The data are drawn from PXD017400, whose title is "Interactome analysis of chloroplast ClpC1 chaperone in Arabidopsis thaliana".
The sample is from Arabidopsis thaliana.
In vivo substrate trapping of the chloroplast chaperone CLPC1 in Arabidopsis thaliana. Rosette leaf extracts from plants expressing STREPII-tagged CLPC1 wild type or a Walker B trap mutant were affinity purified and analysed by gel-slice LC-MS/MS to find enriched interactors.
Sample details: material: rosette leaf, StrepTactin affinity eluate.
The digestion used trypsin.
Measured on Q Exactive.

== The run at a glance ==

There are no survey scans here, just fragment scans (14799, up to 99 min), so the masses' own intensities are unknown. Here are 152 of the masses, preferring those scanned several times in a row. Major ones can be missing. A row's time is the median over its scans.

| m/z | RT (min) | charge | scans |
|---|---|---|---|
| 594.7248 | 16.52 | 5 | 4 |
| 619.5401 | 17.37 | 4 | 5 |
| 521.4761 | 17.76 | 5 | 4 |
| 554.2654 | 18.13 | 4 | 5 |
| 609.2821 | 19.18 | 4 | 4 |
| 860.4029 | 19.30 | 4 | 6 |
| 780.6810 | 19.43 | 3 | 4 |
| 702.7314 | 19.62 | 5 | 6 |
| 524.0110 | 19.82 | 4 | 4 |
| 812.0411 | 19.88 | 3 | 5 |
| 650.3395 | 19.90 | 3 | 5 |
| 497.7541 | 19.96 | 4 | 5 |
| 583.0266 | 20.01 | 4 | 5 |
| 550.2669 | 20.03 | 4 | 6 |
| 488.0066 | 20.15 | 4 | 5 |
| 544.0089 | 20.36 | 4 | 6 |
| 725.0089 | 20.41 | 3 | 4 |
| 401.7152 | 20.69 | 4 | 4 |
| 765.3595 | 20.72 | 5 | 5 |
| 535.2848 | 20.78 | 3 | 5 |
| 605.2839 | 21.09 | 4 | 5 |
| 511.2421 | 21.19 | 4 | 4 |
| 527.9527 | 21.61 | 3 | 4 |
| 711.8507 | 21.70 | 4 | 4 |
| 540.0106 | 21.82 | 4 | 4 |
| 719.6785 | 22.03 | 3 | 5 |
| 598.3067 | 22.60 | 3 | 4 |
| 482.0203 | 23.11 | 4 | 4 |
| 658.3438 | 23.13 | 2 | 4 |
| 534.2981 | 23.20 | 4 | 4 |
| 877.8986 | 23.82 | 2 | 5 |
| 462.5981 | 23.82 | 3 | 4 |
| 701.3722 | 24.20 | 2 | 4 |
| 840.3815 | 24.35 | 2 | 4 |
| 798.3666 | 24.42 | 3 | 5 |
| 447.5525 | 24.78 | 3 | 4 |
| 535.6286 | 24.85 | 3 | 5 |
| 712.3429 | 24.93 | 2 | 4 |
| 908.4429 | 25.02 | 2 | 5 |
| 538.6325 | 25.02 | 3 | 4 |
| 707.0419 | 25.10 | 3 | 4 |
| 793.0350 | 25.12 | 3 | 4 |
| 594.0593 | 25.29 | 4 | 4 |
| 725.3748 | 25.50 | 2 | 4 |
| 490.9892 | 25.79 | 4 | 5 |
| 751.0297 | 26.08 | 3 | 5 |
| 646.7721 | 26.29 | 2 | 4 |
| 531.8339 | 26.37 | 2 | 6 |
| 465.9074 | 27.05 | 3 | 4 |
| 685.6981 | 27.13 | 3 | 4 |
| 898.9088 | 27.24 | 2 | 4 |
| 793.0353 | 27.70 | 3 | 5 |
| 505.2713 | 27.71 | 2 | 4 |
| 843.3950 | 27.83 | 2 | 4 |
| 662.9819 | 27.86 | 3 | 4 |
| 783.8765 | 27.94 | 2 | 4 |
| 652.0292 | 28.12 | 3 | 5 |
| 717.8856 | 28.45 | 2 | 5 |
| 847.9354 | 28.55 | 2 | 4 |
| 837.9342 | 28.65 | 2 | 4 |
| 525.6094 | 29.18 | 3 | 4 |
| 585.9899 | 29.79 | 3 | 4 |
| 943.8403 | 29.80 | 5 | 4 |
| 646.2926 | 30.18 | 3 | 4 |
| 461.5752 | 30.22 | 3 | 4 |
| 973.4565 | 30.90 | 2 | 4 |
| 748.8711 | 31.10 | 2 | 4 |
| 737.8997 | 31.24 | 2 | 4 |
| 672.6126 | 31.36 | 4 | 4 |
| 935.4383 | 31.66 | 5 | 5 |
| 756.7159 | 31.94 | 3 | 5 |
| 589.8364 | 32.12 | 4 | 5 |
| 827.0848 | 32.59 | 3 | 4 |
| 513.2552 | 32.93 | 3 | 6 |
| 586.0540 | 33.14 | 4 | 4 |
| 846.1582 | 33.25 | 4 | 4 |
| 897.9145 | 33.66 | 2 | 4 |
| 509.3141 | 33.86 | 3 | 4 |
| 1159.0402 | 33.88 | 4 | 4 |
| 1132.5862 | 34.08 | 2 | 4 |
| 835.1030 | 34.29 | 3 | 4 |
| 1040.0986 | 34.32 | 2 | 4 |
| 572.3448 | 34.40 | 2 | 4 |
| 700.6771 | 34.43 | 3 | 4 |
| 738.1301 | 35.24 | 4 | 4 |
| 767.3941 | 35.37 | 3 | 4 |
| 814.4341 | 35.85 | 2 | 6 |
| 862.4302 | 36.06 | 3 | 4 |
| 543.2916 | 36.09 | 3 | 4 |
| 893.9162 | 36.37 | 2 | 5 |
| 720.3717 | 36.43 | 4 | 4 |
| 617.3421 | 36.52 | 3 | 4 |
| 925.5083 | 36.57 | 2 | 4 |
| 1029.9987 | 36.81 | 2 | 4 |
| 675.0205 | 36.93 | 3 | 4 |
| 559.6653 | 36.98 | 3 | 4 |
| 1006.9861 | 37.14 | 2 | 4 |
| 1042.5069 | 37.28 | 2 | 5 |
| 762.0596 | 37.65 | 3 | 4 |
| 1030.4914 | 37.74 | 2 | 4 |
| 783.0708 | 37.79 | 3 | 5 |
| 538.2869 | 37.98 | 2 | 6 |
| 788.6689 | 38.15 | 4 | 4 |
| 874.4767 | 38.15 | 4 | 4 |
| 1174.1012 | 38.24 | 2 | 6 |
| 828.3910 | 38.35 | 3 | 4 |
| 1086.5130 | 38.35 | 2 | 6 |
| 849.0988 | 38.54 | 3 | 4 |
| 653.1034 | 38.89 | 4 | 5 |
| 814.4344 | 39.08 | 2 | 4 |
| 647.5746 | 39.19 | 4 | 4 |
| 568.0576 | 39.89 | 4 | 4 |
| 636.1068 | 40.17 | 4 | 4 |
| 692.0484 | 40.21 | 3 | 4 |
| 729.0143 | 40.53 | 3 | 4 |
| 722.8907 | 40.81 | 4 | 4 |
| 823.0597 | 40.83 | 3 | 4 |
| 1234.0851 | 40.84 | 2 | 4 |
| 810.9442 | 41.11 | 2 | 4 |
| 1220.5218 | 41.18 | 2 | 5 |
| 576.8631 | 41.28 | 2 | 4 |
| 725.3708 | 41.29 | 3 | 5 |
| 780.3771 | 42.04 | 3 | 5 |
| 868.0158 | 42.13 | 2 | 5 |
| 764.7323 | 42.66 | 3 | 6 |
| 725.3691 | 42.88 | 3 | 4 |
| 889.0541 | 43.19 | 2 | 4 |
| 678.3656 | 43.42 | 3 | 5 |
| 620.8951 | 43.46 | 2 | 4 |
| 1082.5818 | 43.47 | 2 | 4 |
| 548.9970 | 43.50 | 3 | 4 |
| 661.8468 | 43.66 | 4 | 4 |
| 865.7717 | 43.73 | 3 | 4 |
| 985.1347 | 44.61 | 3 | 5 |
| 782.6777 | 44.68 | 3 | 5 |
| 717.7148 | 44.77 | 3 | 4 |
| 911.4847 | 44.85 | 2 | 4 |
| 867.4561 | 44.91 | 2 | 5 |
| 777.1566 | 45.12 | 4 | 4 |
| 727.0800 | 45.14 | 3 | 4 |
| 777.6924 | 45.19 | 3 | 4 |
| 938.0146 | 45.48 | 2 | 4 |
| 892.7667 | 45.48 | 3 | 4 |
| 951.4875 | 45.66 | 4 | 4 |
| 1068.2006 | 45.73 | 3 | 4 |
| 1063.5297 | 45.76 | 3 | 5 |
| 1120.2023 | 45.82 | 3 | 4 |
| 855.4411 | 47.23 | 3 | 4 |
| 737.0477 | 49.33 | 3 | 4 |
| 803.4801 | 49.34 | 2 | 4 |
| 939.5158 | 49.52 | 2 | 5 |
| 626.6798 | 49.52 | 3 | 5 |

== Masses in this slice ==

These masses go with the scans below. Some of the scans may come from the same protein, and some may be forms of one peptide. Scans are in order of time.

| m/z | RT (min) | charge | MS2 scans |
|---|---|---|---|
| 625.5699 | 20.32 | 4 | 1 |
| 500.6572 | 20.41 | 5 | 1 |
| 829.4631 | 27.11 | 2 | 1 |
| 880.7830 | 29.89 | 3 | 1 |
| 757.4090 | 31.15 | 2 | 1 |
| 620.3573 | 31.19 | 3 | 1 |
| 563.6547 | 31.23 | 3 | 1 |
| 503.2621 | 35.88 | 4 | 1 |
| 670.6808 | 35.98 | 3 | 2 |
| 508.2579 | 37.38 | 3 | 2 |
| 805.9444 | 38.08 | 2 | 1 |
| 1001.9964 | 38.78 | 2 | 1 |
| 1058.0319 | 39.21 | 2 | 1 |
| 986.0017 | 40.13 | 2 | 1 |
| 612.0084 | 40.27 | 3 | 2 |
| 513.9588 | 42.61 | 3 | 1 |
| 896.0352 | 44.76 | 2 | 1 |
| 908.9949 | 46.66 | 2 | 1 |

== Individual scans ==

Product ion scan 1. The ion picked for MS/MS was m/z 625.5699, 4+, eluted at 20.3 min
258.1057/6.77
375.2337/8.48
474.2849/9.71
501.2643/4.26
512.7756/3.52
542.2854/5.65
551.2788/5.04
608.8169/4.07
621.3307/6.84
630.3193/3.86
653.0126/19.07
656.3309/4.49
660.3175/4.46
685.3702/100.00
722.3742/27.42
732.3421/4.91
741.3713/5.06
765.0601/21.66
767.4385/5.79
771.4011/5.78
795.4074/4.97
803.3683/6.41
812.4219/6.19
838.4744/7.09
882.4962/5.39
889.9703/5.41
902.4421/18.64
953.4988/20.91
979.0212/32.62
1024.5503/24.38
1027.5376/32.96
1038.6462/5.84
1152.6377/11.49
Matched peaks: 474.2849: y4, 512.7756: y10++, 653.0126: y19+++, 685.3702: y20+++, 767.4385: y7, 812.4219: y16++, 838.4744: y8, 953.4988: y9, 979.0212: y19++, 1024.5503: y10, 1027.5376: y20++, 1152.6377: y11
ID: STEQPPHVEGDAVKADAGHVVVEK (high)

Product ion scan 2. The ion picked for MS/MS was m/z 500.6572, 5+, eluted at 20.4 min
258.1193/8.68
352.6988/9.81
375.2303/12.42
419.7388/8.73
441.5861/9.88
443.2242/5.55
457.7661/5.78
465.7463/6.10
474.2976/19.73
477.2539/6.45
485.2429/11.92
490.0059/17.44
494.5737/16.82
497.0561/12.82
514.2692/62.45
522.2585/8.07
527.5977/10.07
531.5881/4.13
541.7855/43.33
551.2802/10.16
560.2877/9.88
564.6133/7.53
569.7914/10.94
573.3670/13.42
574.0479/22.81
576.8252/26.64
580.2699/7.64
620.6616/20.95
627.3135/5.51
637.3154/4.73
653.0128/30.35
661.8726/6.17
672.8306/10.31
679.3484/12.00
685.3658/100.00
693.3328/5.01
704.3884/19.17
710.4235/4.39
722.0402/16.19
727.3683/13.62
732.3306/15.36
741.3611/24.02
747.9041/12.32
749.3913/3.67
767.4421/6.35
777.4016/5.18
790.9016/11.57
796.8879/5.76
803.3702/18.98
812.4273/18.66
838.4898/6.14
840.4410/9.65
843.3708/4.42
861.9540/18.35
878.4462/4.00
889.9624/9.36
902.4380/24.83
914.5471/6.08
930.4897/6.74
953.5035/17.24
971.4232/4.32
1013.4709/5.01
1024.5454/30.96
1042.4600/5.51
Same neutral mass as scan 1, at another charge and at about the same time. Shared peaks include that scan's y7, y8, y9, y10, y16++, y19+++ and y20+++.
Matched peaks: 375.2303: y3, 419.7388: y8++, 441.5861: y13+++, 474.2976: y4, 477.2539: y9++, 497.0561: p-H2O^5, 560.2877: PPHVE internal, 573.3670: y5, 576.8252: y11++, 620.6616: y18+++, 653.0128: y19+++, 661.8726: y13++, 685.3658: y20+++, 710.4235: y6, 747.9041: y15++, 767.4421: y7, 812.4273: y16++, 838.4898: y8, 861.9540: y17++, 930.4897: y18++, 953.5035: y9, 1013.4709: b20++, 1024.5454: y10
ID: STEQPPHVEGDAVKADAGHVVVEK (very high)

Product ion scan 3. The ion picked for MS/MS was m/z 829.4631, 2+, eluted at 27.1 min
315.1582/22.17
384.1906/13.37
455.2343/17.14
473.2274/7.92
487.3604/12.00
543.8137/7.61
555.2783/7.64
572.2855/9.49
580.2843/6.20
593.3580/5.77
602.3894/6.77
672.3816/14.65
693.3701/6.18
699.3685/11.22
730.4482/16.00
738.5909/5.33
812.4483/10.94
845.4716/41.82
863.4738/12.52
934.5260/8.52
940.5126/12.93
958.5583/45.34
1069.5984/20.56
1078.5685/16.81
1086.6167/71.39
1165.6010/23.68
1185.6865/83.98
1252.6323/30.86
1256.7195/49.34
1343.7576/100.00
Matched peaks: 384.1906: b4-H2O, 487.3604: y4, 543.8137: y9++, 555.2783: b6-NH3, 602.3894: y5, 672.3816: y12++, 730.4482: y6, 845.4716: y7, 958.5583: y8, 1069.5984: y9-NH3, 1086.6167: y9, 1185.6865: y10, 1256.7195: y11, 1343.7576: y12
ID: SNLSAVQIDQDLKVK (very high)

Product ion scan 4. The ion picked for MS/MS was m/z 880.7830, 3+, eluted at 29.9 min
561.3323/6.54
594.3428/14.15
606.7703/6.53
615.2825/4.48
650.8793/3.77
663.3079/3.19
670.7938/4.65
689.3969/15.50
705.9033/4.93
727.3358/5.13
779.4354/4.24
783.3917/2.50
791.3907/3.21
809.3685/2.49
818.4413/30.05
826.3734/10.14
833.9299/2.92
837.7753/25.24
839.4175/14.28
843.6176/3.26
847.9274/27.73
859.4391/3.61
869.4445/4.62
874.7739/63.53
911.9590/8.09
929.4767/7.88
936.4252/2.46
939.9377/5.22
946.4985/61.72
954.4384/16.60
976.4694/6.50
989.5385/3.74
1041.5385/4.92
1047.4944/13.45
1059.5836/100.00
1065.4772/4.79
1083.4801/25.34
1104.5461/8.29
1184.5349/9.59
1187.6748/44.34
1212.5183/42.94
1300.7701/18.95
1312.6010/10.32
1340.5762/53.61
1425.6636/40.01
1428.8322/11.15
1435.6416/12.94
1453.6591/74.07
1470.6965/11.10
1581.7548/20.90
Matched peaks: 561.3323: y5, 594.3428: y10++, 606.7703: b9++, 650.8793: y11++, 663.3079: b5, 670.7938: b10++, 689.3969: y6, 705.9033: y12-H2O++, 727.3358: b11++, 779.4354: y13++, 791.3907: b12++, 818.4413: y7, 826.3734: b6, 839.4175: b13-NH3++, 847.9274: b13++, 874.7739: p-H2O+++, 911.9590: b14++, 929.4767: y8-NH3, 936.4252: b7-H2O, 946.4985: y8, 954.4384: b7, 976.4694: b15++, 1059.5836: y9, 1065.4772: b8-H2O, 1083.4801: b8, 1104.5461: y18++, 1187.6748: y10, 1212.5183: b9, 1300.7701: y11, 1340.5762: b10, 1425.6636: a11, 1428.8322: y12, 1435.6416: b11-H2O, 1453.6591: b11, 1581.7548: b12
ID: EFRETYQEEQLKLQEQITTAR (very high)

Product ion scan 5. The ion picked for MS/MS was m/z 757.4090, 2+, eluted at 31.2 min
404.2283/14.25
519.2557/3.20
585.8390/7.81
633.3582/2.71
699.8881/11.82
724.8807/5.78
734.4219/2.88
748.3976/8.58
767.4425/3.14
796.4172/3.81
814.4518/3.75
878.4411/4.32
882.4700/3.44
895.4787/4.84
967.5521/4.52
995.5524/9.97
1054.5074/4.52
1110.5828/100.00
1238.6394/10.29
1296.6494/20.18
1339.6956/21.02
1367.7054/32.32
Matched peaks: 404.2283: y3, 519.2557: y4, 585.8390: y10++, 699.8881: y12++, 748.3976: p-H2O++, 814.4518: y7, 967.5521: a9, 995.5524: b9, 1110.5828: b10, 1296.6494: b11, 1339.6956: a12, 1367.7054: b12
ID: DLDTVRPVVDWAK (high)

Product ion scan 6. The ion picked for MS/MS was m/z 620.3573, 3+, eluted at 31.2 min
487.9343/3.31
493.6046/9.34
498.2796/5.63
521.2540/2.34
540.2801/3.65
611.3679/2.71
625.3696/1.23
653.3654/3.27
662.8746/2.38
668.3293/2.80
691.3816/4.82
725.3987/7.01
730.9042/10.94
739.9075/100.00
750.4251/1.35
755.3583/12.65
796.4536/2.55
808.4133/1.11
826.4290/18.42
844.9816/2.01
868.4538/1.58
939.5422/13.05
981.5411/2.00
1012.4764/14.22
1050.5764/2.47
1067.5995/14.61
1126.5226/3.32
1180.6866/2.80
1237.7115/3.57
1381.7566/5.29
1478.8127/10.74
Matched peaks: 498.2796: y4, 540.2801: PGSGLQ internal, 611.3679: y5, 662.8746: y12++, 691.3816: y13++, 725.3987: y6, 730.9042: y14-H2O++, 739.9075: y14++, 796.4536: y15++, 844.9816: y16++, 939.5422: y8, 1050.5764: y9-NH3, 1067.5995: y9, 1180.6866: y10, 1237.7115: y11, 1381.7566: y13, 1478.8127: y14
ID: AVPIPGSGLQLTNISHVR (very high)
Probable second peptide in the scan: LNWASFSTGEK (2+), giving 668.3293: y6, 755.3583: y7, 1012.4764: y9, 1126.5226: y10

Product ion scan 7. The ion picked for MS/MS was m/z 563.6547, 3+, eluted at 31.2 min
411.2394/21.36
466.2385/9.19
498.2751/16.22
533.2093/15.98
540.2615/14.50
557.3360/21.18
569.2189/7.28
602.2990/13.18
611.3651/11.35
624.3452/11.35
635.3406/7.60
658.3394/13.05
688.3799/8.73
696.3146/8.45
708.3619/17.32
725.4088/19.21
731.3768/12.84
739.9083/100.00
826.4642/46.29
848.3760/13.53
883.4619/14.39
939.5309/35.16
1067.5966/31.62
Against scan 6, this peptide measures about 170.11 Da lighter. Recurring here: that scan's y4, y5, y6, y8, y9 and y14++.
Matched peaks: 411.2394: y3, 498.2751: y4, 611.3651: y5, 725.4088: y6, 739.9083: y14++, 826.4642: y7, 939.5309: y8, 1067.5966: y9
ID: PIPGSGLQLTNISHVR (very high)

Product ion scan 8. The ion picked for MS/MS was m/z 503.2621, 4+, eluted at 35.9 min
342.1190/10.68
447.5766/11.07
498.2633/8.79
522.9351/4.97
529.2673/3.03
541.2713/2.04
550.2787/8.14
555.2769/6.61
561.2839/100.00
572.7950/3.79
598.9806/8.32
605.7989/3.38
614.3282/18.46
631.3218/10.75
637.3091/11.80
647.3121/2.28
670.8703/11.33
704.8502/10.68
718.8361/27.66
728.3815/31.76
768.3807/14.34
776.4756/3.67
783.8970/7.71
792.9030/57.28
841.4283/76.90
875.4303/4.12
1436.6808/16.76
Matched peaks: 447.5766: y10+++, 541.2713: y8-H2O++, 550.2787: y8++, 555.2769: b5, 561.2839: y13+++, 598.9806: y14+++, 605.7989: y9-NH3++, 614.3282: y9++, 670.8703: y10++, 728.3815: y11++, 783.8970: y12-H2O++, 792.9030: y12++, 841.4283: y13++
ID: TNLPEDLKERFEEYVK (high)

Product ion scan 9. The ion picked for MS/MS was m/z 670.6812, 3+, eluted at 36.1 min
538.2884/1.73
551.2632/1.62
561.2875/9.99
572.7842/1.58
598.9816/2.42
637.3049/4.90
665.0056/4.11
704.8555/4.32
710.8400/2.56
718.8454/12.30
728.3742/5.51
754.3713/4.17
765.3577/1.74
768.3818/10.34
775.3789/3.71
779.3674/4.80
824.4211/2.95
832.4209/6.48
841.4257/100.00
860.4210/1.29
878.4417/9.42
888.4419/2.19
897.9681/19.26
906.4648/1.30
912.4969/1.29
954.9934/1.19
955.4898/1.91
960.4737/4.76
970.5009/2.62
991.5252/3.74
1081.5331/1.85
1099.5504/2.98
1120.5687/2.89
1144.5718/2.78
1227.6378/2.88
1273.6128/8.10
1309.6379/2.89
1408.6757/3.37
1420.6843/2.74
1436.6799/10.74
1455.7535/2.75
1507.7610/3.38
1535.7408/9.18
Same neutral mass as scan 8, in a different charge state and at about the same time. The peaks in common include scan 8's y11++, y13++, y13+++ and y14+++.
Matched peaks: 538.2884: y4, 561.2875: y13+++, 598.9816: y14+++, 665.0056: p-NH3+++, 728.3742: y11++, 832.4209: y13-H2O++, 841.4257: y13++, 897.9681: y14++, 954.9934: y15++, 955.4898: y15++ isotope, 970.5009: y7, 1081.5331: y8-H2O, 1099.5504: y8, 1227.6378: y9, 1455.7535: y11
ID: TNLPEDLKERFEEYVK (very high)

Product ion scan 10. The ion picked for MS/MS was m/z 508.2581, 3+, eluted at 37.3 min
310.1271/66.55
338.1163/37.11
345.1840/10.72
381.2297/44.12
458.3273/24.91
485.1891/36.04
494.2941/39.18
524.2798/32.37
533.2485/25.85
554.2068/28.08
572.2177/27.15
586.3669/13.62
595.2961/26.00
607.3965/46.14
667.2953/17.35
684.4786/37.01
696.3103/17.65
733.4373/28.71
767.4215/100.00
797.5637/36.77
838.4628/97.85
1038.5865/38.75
Matched peaks: 310.1271: a2, 338.1163: b2, 381.2297: y3, 485.1891: b3, 554.2068: b4-H2O, 572.2177: b4, 607.3965: y5, 667.2953: b5-H2O, 767.4215: y6, 838.4628: y7, 1038.5865: y9
ID: C[+71.0371]YFSLAC[+57.0215]LLHPK (moderate)

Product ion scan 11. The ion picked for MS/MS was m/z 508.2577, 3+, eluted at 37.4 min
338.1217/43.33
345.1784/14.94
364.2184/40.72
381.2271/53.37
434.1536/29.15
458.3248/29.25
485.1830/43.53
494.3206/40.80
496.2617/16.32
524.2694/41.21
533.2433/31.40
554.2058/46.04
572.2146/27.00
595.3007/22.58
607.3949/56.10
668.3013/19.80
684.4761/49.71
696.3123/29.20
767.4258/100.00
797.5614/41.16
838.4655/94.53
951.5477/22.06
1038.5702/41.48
Matched peaks: 338.1217: b2, 381.2271: y3, 485.1830: b3, 524.2694: C[+57.0215]LLH internal, 554.2058: b4-H2O, 572.2146: b4, 607.3949: y5, 767.4258: y6, 838.4655: y7, 951.5477: y8, 1038.5702: y9
ID: C[+71.0371]YFSLAC[+57.0215]LLHPK (moderate)

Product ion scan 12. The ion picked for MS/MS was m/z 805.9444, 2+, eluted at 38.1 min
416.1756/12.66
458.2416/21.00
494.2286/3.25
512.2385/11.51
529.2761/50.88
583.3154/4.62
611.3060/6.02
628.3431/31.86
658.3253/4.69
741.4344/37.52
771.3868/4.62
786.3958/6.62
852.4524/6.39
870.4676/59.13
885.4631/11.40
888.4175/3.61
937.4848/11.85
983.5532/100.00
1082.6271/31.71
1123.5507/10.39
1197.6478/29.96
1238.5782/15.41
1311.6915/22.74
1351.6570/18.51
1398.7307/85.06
Matched peaks: 458.2416: y4, 512.2385: b5-NH3, 529.2761: y5, 611.3060: b6-NH3, 628.3431: y6, 741.4344: y7, 852.4524: b8-H2O, 870.4676: b8, 983.5532: b9, 1082.6271: b10, 1197.6478: y11, 1311.6915: y12, 1398.7307: y13
ID: LVSNDVLELVAPDAR (very high)

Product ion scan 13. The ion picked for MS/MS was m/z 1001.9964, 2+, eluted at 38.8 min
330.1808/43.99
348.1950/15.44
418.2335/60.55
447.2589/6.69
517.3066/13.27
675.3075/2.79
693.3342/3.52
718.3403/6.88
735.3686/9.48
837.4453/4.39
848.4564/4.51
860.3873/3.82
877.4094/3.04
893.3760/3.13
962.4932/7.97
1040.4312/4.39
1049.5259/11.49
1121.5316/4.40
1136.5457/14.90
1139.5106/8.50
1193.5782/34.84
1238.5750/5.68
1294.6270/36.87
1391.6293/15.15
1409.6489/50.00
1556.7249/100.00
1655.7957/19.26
Matched peaks: 330.1808: b3-H2O, 348.1950: b3, 418.2335: y4, 447.2589: b4, 517.3066: y5, 718.3403: y6-NH3, 735.3686: y6, 848.4564: y7, 962.4932: y8, 1049.5259: y9, 1136.5457: y10, 1193.5782: y11, 1294.6270: y12, 1391.6293: y13-H2O, 1409.6489: y13, 1556.7249: y14, 1655.7957: y15
ID: FTVVFDTGSSNLW[+31.9898]VPSSK (high)

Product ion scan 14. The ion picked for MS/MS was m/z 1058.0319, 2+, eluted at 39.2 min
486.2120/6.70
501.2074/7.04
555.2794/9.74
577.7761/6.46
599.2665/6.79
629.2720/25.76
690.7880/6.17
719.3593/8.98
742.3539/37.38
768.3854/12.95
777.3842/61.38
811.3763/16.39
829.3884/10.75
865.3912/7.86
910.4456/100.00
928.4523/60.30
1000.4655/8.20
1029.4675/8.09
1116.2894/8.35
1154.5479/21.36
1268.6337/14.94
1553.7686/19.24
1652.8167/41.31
Matched peaks: 501.2074: b4, 555.2794: PEITN internal, 577.7761: b10++, 629.2720: b5, 742.3539: b6, 768.3854: b14-H2O++, 777.3842: b14++, 811.3763: b7-H2O, 829.3884: b7, 910.4456: b8-H2O, 928.4523: b8, 1154.5479: b10, 1268.6337: y12-H2O, 1553.7686: b14, 1652.8167: b15
ID: AYHEQLSVPEITNAVFEPA (high)

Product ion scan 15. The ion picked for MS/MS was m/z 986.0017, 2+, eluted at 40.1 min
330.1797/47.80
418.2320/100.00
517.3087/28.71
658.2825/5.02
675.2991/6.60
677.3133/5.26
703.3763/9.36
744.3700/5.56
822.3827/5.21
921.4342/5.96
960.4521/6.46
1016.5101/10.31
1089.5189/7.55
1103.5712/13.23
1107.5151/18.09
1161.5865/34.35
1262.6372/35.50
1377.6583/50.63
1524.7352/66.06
Against scan 13, the neutral mass is about 31.99 Da lighter. Shared peaks include that scan's y4. Shifted by that mass: scan 13's y6 to 703.3763, y11 to 1161.5865, y12 to 1262.6372, y13 to 1377.6583, y14 to 1524.7352.
Matched peaks: 330.1797: b3-H2O, 418.2320: y4, 703.3763: y6, 1161.5865: y11, 1262.6372: y12, 1377.6583: y13, 1524.7352: y14
ID: FTVVFDTGSSNLWVPSSK (high)

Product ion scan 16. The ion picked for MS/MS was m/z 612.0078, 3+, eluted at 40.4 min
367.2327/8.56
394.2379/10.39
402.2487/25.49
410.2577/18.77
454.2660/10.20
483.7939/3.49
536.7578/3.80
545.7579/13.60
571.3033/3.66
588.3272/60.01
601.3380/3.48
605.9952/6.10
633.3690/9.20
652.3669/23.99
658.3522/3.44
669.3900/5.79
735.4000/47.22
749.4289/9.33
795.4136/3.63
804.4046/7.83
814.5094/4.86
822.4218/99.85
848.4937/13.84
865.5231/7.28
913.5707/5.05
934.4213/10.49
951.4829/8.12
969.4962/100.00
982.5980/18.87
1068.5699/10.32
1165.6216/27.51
Matched peaks: 394.2379: b4-H2O, 402.2487: y3, 454.2660: KEPV internal, 571.3033: y4-NH3, 588.3272: y4, 605.9952: p-H2O+++, 652.3669: b6-NH3, 669.3900: b6, 735.4000: y5, 749.4289: b7-NH3, 804.4046: y6-H2O, 822.4218: y6, 848.4937: b8-NH3, 865.5231: b8, 951.4829: y7-H2O, 969.4962: y7, 1068.5699: y8, 1165.6216: y9
ID: QGLIKEPVFSFWLNR (very high)

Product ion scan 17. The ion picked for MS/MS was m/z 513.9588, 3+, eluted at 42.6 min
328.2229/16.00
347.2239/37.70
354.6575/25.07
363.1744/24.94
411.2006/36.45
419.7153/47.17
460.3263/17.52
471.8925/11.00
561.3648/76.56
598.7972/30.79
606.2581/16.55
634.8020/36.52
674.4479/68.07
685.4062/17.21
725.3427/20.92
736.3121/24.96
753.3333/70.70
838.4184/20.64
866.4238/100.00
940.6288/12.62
Matched peaks: 328.2229: LLT internal, 347.2239: y3, 561.3648: y5, 606.2581: b5, 674.4479: y6, 725.3427: a6, 736.3121: b6-NH3, 753.3333: b6, 838.4184: a7, 866.4238: b7
ID: GNYRDFLLTLLSK (high)

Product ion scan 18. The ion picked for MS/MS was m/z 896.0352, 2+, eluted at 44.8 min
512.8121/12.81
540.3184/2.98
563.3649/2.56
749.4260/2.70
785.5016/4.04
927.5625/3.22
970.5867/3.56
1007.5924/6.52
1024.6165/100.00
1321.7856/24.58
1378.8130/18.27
Matched peaks: 512.8121: y10++, 927.5625: y9, 1007.5924: y10-NH3, 1024.6165: y10, 1321.7856: y13, 1378.8130: y14
ID: LLWGPSLPPGLLISTAR (high)

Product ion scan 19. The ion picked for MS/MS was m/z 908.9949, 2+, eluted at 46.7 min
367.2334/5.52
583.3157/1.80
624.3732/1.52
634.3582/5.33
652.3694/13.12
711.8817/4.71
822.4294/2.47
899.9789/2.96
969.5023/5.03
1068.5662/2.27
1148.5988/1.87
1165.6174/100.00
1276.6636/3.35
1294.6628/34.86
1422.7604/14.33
Compared with scan 16, the neutral mass is about 17.03 Da lighter. The peaks in common include scan 16's y6, y7, y8 and y9. Moved by the same mass: scan 16's b6 to 652.3694.
Matched peaks: 583.3157: y9++, 624.3732: a6, 634.3582: b6-H2O, 652.3694: b6, 711.8817: y11++, 822.4294: y6, 969.5023: y7, 1068.5662: y8, 1148.5988: y9-NH3, 1165.6174: y9, 1276.6636: y10-H2O, 1294.6628: y10, 1422.7604: y11
ID: [-17.0265]-QGLIKEPVFSFWLNR (high)

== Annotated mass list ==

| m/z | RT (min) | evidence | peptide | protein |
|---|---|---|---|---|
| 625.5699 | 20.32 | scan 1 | STEQPPHVEGDAVKADAGHVVVEK | CSP41A |
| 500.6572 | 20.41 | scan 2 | STEQPPHVEGDAVKADAGHVVVEK | CSP41A |
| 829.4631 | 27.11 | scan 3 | SNLSAVQIDQDLKVK | CHLI2 |
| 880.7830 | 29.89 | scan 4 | EFRETYQEEQLKLQEQITTAR | CHLI2 |
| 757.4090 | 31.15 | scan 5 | DLDTVRPVVDWAK | CSP41A |
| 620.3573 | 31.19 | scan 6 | AVPIPGSGLQLTNISHVR | CSP41A |
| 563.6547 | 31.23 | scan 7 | PIPGSGLQLTNISHVR | CSP41A |
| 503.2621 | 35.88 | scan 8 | TNLPEDLKERFEEYVK | CSP41A |
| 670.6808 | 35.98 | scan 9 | TNLPEDLKERFEEYVK | CSP41A |
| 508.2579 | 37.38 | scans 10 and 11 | C[+71.0371]YFSLAC[+57.0215]LLHPK (uncertain) | APA1, if the peptide is right |
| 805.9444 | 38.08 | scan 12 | LVSNDVLELVAPDAR | UPM1 |
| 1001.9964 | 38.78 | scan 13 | FTVVFDTGSSNLW[+31.9898]VPSSK | APA1 |
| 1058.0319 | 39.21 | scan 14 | AYHEQLSVPEITNAVFEPA | TUBA5 |
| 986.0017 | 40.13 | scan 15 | FTVVFDTGSSNLWVPSSK | APA1 |
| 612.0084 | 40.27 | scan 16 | QGLIKEPVFSFWLNR | APA1 |
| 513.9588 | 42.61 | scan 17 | GNYRDFLLTLLSK | ANN4 |
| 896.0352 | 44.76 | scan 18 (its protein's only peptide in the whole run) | LLWGPSLPPGLLISTAR | Uncharacterized protein At5g44000 (Q67XY1) (rests on one peptide) |
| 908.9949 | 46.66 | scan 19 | [-17.0265]-QGLIKEPVFSFWLNR | APA1 |

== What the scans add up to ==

- Scans 1, 2, 5, 6, 7, 8 and 9: 5 peptides of Chloroplast stem-loop binding protein of 41 kDa a, chloroplastic (CSP41A, Q9LYA9). These scans cover residues 168-180, 198-221, 260-277 and 365-380 of its 406 residues.
- Scans 3 and 4: 2 peptides of Magnesium-chelatase subunit ChlI-2, chloroplastic (CHLI2, Q5XF33). These scans cover residues 308-343 of its 418 residues.
- Scans 13, 15, 16 and 19: 2 peptides of Aspartic proteinase A1 (APA1, O65390). These scans cover residues 95-112 and 212-226 of its 506 residues. Scans 10 and 11 may belong here too.